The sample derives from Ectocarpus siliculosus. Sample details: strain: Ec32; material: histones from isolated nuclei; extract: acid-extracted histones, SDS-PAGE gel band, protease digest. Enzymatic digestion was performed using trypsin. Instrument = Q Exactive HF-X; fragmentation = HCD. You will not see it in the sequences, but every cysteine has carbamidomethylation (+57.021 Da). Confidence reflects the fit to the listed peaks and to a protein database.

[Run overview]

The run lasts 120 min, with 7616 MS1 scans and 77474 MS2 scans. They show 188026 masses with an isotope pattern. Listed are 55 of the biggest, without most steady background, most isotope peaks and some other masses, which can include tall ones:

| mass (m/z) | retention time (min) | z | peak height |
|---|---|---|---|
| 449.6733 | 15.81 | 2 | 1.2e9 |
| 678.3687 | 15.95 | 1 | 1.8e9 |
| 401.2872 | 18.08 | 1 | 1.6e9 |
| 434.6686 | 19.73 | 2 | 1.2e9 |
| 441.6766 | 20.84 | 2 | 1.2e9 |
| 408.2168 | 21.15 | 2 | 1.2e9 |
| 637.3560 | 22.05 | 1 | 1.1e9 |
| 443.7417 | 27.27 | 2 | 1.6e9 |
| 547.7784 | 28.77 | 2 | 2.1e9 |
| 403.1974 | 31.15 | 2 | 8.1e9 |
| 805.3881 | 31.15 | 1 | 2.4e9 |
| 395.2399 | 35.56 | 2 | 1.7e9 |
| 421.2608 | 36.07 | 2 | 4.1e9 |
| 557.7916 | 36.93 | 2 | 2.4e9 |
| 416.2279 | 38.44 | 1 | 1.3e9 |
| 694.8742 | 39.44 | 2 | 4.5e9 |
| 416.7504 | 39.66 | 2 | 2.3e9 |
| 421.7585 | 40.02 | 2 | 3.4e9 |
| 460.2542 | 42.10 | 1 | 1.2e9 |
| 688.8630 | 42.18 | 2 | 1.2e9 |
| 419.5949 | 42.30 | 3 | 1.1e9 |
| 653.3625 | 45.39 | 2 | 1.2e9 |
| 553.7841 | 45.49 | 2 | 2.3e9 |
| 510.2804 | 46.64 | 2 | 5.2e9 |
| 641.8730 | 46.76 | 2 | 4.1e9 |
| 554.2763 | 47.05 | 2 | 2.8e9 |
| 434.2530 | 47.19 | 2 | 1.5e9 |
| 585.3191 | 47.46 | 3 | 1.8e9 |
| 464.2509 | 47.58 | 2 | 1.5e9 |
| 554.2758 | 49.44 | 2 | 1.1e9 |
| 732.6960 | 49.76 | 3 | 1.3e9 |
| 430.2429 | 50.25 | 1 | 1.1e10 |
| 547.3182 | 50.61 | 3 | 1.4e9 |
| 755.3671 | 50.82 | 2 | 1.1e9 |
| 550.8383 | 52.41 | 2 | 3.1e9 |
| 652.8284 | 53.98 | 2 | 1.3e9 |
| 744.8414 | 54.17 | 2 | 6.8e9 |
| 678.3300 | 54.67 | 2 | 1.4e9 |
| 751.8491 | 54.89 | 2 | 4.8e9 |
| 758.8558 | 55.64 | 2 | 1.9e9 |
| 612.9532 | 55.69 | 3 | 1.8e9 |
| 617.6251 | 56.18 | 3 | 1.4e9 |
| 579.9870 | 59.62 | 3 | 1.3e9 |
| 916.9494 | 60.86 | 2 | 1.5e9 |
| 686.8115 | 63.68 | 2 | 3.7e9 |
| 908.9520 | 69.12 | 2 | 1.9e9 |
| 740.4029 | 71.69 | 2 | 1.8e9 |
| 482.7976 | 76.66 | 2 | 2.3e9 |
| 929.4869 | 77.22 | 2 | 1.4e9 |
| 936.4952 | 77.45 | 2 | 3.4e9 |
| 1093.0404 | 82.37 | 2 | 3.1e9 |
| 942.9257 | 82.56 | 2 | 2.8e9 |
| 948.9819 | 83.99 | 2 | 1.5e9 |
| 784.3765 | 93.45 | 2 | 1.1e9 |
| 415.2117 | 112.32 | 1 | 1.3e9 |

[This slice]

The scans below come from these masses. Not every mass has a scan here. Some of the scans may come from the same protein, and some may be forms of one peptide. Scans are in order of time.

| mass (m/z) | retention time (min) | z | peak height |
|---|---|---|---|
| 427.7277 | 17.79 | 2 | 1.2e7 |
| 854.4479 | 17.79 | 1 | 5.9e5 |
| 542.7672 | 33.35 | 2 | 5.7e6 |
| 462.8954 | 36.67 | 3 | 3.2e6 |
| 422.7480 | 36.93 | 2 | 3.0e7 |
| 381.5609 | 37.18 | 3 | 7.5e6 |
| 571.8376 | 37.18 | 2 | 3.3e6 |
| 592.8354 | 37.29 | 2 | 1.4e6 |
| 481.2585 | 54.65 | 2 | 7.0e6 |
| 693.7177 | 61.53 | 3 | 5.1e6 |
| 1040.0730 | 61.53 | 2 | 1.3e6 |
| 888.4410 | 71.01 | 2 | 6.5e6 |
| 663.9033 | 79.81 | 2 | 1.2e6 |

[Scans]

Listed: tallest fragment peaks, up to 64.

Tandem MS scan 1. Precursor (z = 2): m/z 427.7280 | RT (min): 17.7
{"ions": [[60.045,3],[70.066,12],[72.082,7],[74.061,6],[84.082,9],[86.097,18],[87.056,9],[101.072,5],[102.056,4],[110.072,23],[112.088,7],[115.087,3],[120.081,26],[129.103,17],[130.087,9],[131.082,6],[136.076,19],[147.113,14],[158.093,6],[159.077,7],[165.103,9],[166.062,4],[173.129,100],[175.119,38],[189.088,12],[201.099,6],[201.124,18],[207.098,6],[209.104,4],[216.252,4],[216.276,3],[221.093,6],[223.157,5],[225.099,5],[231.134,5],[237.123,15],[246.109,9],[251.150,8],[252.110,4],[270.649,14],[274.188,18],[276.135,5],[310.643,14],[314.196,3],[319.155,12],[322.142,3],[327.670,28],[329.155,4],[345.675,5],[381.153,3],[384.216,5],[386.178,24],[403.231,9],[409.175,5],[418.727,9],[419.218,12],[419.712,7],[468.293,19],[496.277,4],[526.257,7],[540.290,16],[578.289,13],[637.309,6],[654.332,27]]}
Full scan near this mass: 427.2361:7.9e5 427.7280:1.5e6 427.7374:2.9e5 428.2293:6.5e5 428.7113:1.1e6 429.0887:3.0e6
Ions assigned: 175.119 [y1], 274.188 [y2], 403.231 [y3], 540.290 [y4], 270.649 [y4++], 654.332 [y5], 327.670 [y5++], 384.216 [y6++], 201.124 [b2], 158.093 [y1-NH3], 637.309 [y5-NH3], 319.155 [y5-NH3++], 60.045 [a1], 173.129 [a2], 418.727 [prec-H2O++], 419.218 [prec-NH3++], 252.110 [int. NH], 381.153 [int. NHE], 72.082 [immonium V], 86.097 [immonium L/I], 87.056 [immonium N], 102.056 [immonium E], 110.072 [immonium H], 112.088 [immonium R-NH3]
Peptide call: SINHEVR
Reliability: 99%

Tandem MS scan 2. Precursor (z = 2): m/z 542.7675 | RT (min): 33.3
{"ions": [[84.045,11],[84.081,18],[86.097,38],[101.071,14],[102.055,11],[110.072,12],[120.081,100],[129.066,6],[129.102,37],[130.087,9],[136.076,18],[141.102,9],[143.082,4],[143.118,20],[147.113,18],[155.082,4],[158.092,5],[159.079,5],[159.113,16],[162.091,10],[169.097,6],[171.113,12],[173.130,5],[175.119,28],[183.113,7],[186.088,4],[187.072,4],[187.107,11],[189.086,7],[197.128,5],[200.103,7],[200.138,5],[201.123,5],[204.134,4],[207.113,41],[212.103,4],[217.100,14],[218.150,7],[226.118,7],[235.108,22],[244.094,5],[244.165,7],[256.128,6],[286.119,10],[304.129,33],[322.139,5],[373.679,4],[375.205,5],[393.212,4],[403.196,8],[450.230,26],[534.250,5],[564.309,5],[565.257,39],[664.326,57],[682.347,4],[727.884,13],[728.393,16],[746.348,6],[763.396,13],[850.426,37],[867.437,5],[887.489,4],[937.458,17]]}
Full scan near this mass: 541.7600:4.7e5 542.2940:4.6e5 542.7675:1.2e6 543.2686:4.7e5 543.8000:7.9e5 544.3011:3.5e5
Ions assigned: 175.119 [y1], 450.230 [y4], 565.257 [y5], 664.326 [y6], 763.396 [y7], 850.426 [y8], 937.458 [y9], 235.108 [b2], 322.139 [b3], 158.092 [y1-NH3], 217.100 [b2-H2O], 304.129 [b3-H2O], 403.196 [b4-H2O], 207.113 [a2], 534.250 [prec-NH3++], 159.113 [int. SV-CO], 169.097 [int. SV-H2O], 187.107 [int. SV], 189.086 [int. ST], 120.081 [immonium F]
Peptide call: FSSVVDSTSR
Reliability: 99%

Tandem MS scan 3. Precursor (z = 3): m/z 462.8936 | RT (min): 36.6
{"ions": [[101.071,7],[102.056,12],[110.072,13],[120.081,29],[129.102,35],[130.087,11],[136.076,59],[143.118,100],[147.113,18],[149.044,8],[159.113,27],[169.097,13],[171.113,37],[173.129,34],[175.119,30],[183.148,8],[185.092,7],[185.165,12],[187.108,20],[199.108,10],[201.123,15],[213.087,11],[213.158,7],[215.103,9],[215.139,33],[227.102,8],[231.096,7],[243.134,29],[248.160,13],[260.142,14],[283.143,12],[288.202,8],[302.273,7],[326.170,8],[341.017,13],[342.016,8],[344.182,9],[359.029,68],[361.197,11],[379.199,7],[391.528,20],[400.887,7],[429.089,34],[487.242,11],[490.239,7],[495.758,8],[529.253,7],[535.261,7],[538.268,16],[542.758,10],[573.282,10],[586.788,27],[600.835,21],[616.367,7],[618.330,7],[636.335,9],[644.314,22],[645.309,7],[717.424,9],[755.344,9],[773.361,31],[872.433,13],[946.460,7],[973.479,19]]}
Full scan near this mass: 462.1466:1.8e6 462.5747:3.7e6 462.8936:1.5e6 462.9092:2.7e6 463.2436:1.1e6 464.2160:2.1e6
Ions assigned: 175.119 [y1], 361.197 [y2], 490.239 [y3], 618.330 [y4], 946.460 [y7], 538.268 [y8++], 586.788 [y9++], 391.528 [y9+++], 644.314 [y10++], 215.103 [b2], 529.253 [y8-H2O++], 187.108 [a2], 101.071 [immonium Q], 102.056 [immonium E]
Peptide call: VDPEEQAKEWR
Reliability: 90%
Likely interfering peptide: AVIETVEAGHMTK (3+), giving 147.113 [y1], 171.113 [b2], 248.160 [y2], 379.199 [y3], 573.282 [y5], 773.361 [y7], 872.433 [y8], 973.479 [y9]

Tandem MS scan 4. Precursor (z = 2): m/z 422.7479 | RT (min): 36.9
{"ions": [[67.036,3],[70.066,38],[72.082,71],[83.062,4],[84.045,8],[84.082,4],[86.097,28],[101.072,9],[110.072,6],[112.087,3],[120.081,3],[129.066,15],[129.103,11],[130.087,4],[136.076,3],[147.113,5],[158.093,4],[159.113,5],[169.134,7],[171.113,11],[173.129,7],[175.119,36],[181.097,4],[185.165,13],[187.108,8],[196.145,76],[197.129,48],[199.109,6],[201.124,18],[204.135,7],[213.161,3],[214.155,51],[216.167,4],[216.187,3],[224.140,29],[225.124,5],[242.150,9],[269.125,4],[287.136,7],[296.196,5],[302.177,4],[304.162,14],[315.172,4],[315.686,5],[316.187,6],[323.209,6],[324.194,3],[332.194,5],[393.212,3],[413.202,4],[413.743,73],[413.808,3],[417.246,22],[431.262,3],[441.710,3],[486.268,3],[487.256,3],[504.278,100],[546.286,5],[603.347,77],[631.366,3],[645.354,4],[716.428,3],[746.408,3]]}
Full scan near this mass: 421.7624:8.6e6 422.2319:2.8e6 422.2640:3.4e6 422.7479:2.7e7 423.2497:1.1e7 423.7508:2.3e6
Ions assigned: 175.119 [y1], 304.162 [y2], 417.246 [y3], 504.278 [y4], 603.347 [y5], 302.177 [y5++], 716.428 [y6], 242.150 [b2], 158.093 [y1-NH3], 287.136 [y2-NH3], 486.268 [y4-H2O], 487.256 [y4-NH3], 224.140 [b2-H2O], 225.124 [b2-NH3], 323.209 [b3-H2O], 324.194 [b3-NH3], 101.072 [a1], 214.155 [a2], 413.743 [prec-H2O++], 159.113 [int. VS-CO], 173.129 [int. SL-CO], 185.165 [int. IV-CO], 187.108 [int. VS], 201.124 [int. SL], 213.161 [int. IV], 72.082 [immonium V], 84.045 [immonium E-H2O], 86.097 [immonium L/I], 112.087 [immonium R-NH3]
Peptide call: QIVSLER
Reliability: 99%

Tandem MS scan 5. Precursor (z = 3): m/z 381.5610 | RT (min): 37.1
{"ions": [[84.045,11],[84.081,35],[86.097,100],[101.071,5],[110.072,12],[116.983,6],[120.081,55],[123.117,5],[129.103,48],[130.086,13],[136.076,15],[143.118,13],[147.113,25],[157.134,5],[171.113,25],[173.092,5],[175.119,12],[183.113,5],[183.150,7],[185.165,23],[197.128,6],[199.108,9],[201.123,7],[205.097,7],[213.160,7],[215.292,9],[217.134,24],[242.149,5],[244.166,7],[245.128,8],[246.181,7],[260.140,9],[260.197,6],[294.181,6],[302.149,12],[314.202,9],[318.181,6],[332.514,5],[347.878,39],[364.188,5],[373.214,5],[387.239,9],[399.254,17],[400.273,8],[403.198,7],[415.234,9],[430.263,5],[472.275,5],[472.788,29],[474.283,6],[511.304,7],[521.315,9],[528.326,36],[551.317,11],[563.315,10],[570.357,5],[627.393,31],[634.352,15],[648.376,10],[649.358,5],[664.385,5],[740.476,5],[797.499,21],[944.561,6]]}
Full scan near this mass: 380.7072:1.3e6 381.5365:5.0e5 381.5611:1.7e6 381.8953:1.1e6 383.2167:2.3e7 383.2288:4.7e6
Ions assigned: 147.113 [y1], 244.166 [y2], 528.326 [y4], 627.393 [y5], 314.202 [y5++], 740.476 [y6], 797.499 [y7], 399.254 [y7++], 944.561 [y8], 472.788 [y8++], 521.315 [y9++], 347.878 [y9+++], 199.108 [b2], 403.198 [b4], 129.103 [y1-H2O], 130.086 [y1-NH3], 511.304 [y4-NH3], 171.113 [a2], 318.181 [a3], 185.165 [int. IV-CO], 205.097 [int. FG], 213.160 [int. IV], 217.134 [int. PF-CO], 245.128 [int. PF], 302.149 [int. PFG], 415.234 [int. PFGI], 84.045 [immonium Q-NH3], 84.081 [immonium K-NH3], 86.097 [immonium L/I], 101.071 [immonium Q], 120.081 [immonium F]
Peptide call: TPFGIVQRPK
Reliability: 99%

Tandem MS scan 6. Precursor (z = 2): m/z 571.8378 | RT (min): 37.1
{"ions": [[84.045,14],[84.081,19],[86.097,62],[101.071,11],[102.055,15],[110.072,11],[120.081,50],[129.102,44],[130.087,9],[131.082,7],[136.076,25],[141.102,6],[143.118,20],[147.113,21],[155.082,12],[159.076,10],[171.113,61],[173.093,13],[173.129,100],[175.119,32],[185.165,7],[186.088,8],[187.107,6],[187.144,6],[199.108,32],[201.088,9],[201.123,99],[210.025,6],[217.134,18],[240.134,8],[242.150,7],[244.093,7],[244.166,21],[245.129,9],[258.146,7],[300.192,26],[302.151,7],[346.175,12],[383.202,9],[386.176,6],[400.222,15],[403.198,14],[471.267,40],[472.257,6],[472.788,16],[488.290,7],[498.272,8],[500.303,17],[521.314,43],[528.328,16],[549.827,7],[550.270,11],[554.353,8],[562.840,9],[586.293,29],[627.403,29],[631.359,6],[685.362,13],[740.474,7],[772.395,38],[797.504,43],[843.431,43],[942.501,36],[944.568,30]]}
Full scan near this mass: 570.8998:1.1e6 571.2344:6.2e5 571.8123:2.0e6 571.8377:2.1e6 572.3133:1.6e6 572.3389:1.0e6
Same neutral mass as scan 5, at another charge and at about the same time. Shared peaks include that scan's y1, y2, y4, y6, y7, y8, y8++ and y9++.
Ions assigned: 147.113 [y1], 244.166 [y2], 528.328 [y4], 740.474 [y6], 797.504 [y7], 944.568 [y8], 472.788 [y8++], 521.314 [y9++], 199.108 [b2], 346.175 [b3], 403.198 [b4], 129.102 [y1-H2O], 130.087 [y1-NH3], 498.272 [b5-H2O], 171.113 [a2], 302.151 [int. PFG], 84.045 [immonium Q-NH3], 84.081 [immonium K-NH3], 86.097 [immonium L/I], 101.071 [immonium Q], 120.081 [immonium F]
Peptide call: TPFGIVQRPK
Reliability: 99%
Likely interfering peptide: TVVASVDAPGAR (2+), giving 175.119 [y1], 201.123 [b2], 300.192 [b3], 471.267 [y5], 586.293 [y6], 685.362 [y7], 772.395 [y8], 843.431 [y9], 942.501 [y10]

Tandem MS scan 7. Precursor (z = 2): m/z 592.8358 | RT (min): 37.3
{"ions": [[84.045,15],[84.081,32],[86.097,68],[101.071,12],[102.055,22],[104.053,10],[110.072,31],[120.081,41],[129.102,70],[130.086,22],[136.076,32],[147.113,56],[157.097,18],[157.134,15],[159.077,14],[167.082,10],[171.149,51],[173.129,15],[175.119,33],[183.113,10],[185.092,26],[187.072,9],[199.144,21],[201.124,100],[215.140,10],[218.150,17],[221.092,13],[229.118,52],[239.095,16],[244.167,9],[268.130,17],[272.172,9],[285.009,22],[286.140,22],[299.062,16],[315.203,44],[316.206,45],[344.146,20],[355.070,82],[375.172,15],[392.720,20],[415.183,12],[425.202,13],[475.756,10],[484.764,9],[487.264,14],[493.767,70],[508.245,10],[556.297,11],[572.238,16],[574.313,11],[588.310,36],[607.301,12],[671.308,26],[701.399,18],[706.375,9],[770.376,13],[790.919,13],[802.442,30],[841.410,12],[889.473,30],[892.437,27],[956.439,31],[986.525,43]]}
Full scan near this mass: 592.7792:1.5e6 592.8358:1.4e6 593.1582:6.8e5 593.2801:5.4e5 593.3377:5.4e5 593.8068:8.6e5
Ions assigned: 175.119 [y1], 272.172 [y2], 487.264 [y4], 588.310 [y5], 701.399 [y6], 802.442 [y7], 889.473 [y8], 986.525 [y9], 493.767 [y9++], 199.144 [b2], 392.720 [y7-H2O++], 484.764 [y9-H2O++], 171.149 [a2], 268.130 [int. PST-H2O], 286.140 [int. PST], 86.097 [immonium L/I]
Peptide call: VVPSTLTTNPR
Reliability: 99%
Likely interfering peptide: VEDAVVM[Oxidation]YDK (2+), giving 147.113 [y1], 229.118 [b2], 344.146 [b3], 415.183 [b4], 425.202 [y3], 572.238 [y4], 671.308 [y5], 770.376 [y6], 841.410 [y7], 956.439 [y8]

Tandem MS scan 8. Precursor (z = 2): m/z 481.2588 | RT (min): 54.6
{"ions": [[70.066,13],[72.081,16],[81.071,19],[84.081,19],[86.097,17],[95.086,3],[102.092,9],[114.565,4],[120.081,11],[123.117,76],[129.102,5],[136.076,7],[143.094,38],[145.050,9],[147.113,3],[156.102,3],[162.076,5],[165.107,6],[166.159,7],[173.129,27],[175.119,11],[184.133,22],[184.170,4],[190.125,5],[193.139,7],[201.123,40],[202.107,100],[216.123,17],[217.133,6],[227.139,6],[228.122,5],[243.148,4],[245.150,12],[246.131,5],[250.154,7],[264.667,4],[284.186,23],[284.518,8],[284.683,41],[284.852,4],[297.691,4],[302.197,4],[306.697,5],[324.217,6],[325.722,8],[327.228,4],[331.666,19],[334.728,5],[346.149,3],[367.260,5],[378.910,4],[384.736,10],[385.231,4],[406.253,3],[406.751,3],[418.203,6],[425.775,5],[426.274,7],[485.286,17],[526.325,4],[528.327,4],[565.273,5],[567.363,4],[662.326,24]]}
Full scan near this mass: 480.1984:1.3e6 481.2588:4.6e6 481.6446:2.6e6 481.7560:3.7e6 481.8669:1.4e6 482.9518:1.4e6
Ions assigned: 175.119 [y1], 418.203 [y4], 565.273 [y5], 662.326 [y6], 331.666 [y6++], 201.123 [b2], 173.129 [a2], 70.066 [immonium P], 72.081 [immonium V], 86.097 [immonium L/I], 120.081 [immonium F]
Peptide call: SLVPFAGDR
Reliability: 99%

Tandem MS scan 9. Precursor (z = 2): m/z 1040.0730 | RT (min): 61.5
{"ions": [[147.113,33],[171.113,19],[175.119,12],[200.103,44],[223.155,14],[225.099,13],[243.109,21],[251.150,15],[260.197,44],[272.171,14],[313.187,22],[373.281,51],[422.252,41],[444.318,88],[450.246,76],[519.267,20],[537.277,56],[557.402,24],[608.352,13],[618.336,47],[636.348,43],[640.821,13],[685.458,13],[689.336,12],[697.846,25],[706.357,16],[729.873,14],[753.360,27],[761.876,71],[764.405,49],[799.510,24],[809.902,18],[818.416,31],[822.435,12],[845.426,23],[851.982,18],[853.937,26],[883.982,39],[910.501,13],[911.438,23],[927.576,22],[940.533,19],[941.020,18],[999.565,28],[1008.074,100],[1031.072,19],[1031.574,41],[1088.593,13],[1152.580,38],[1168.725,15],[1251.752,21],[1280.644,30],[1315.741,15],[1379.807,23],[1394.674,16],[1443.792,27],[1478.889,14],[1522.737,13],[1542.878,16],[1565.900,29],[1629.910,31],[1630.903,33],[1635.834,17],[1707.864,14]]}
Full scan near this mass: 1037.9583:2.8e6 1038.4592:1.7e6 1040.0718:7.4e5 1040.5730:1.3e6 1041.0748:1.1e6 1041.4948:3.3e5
Ions assigned: 147.113 [y1], 260.197 [y2], 373.281 [y3], 444.318 [y4], 557.402 [y5], 685.458 [y6], 799.510 [y7], 1315.741 [y11], 1443.792 [y12], 1542.878 [y13], 1629.910 [y14], 883.982 [y15++], 940.533 [y16++], 200.103 [b2], 313.187 [b3], 450.246 [b4], 537.277 [b5], 636.348 [b6], 764.405 [b7], 911.438 [b8], 1152.580 [b10], 1280.644 [b11], 640.821 [b11++], 1394.674 [b12], 697.846 [b12++], 1522.737 [b13], 761.876 [b13++], 1635.834 [b14], 818.416 [b14++], 853.937 [b15++], 1379.807 [y12-CH4SO], 1565.900 [y14-CH4SO], 851.982 [y15-CH4SO++], 519.267 [b5-H2O], 618.336 [b6-H2O], 689.336 [b12-NH3++], 753.360 [b13-NH3++], 809.902 [b14-NH3++], 845.426 [b15-NH3++], 422.252 [a4], 608.352 [a6], 1008.074 [prec-CH4SO++], 1031.072 [prec-H2O++], 223.155 [int. LH-CO], 225.099 [int. HS], 243.109 [int. QN], 251.150 [int. LH], 1031.574 [prec-H2O++ isotope], 1630.903 [y14 isotope]
Peptide call: AQLHSVQM[Oxidation]QLQNQIALIK
Reliability: 99%

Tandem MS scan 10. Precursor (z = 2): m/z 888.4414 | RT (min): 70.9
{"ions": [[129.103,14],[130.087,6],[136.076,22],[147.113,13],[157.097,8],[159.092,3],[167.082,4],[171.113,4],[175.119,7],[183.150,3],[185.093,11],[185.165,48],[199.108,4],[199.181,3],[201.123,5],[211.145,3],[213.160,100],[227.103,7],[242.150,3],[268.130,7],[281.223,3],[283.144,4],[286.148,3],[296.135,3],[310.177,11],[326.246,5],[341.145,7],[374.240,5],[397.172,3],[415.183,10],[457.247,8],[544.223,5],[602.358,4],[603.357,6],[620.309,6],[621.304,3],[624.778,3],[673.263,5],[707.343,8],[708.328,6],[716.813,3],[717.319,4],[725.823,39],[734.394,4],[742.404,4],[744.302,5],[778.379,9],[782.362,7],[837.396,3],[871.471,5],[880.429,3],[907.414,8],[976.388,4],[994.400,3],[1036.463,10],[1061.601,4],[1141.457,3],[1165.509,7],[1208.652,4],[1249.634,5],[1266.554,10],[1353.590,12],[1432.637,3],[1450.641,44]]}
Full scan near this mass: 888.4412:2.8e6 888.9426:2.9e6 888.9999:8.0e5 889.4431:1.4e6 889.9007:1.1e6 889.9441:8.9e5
Ions assigned: 147.113 [y1], 310.177 [y2], 457.247 [y3], 620.309 [y4], 707.343 [y5], 778.379 [y6], 907.414 [y7], 1036.463 [y8], 1165.509 [y9], 1266.554 [y10], 1353.590 [y11], 1450.641 [y12], 725.823 [y12++], 782.362 [y13++], 213.160 [b2], 326.246 [b3], 129.103 [y1-H2O], 130.087 [y1-NH3], 624.778 [y10-H2O++], 1432.637 [y12-H2O], 716.813 [y12-H2O++], 185.165 [a2], 157.097 [int. PS-CO], 167.082 [int. PS-H2O], 183.150 [int. IP-CO], 185.093 [int. PS], 211.145 [int. IP], 415.183 [int. PSTE], 544.223 [int. PSTEE], 136.076 [immonium Y], 717.319 [y12-H2O++ isotope]
Peptide call: VLIPSTEEEASYFYK
Reliability: 99%

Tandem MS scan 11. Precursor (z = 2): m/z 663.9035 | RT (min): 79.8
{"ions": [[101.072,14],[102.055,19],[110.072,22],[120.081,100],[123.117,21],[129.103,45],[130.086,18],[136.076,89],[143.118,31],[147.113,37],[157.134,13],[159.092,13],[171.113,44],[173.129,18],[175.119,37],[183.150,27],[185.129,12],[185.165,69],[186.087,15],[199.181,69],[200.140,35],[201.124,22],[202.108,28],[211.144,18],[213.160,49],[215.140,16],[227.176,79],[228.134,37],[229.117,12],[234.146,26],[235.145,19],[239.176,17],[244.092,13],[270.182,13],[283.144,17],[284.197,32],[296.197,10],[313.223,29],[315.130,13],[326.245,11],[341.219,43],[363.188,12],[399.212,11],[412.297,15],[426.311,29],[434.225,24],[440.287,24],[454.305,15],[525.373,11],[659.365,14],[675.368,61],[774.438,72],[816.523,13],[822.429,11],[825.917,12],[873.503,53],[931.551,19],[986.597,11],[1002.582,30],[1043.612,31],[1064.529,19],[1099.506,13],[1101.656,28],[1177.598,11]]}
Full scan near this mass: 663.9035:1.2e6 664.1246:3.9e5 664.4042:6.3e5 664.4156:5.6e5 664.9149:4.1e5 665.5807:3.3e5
Ions assigned: 147.113 [y1], 234.146 [y2], 363.188 [y3], 434.225 [y4], 675.368 [y7], 774.438 [y8], 873.503 [y9], 986.597 [y10], 1043.612 [y11], 171.113 [b2], 284.197 [b3], 341.219 [b4], 454.305 [b5], 129.103 [y1-H2O], 130.086 [y1-NH3], 143.118 [a2], 313.223 [a4], 426.311 [a5], 228.134 [int. GLG], 270.182 [int. GLV], 102.055 [immonium E]
Peptide call: LGLGLVVGAIAESK
Reliability: 99%
Likely interfering peptide: VLANELTAINQYFLHSR (3+), giving 175.119 [y1], 213.160 [b2], 399.212 [y3], 659.365 [y5], 822.429 [y6], 1064.529 [y8]

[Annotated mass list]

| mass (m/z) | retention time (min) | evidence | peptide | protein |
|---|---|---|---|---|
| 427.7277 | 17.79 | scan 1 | SINHEVR | Similar to vacuolar protein sorting 24 homolog (D7G7G8) |
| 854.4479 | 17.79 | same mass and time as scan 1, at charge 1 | SINHEVR | Similar to vacuolar protein sorting 24 homolog (D7G7G8) |
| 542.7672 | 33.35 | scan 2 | FSSVVDSTSR | MPDH3 |
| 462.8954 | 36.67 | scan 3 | VDPEEQAKEWR | Similar to vacuolar protein sorting 24 homolog (D7G7G8) |
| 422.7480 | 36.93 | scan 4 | QIVSLER | Similar to vacuolar protein sorting 24 homolog (D7G7G8) |
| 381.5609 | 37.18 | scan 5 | TPFGIVQRPK | MPDH3 |
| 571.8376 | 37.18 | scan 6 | TPFGIVQRPK | MPDH3 |
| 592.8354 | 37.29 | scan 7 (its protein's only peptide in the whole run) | VVPSTLTTNPR | Agd3 deacetylase domain-containing protein (D8LD68) (rests on one peptide) |
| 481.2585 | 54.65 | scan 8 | SLVPFAGDR | MPDH3 |
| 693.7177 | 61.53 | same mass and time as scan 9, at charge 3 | AQLHSVQM[Oxidation]QLQNQIALIK | Similar to vacuolar protein sorting 24 homolog (D7G7G8) |
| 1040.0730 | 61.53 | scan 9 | AQLHSVQM[Oxidation]QLQNQIALIK | Similar to vacuolar protein sorting 24 homolog (D7G7G8) |
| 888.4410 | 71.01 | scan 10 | VLIPSTEEEASYFYK | MPDH3 |
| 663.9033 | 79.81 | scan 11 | LGLGLVVGAIAESK | MPDH3 |

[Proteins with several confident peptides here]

- Scans 1, 3, 4 and 9: 4 peptides of Similar to vacuolar protein sorting 24 homolog (Esi_0083_0037, D7G7G8). These scans cover residues 9-19, 21-27, 32-38 and 83-100 of its 216 residues.
- Scans 2, 5, 6, 8, 10 and 11: 5 peptides of Mannitol 1-phosphate dehydrogenase, partial (MPDH3, D7G793). These scans cover residues 85-108, 234-257 and 351-360 of its 430 residues.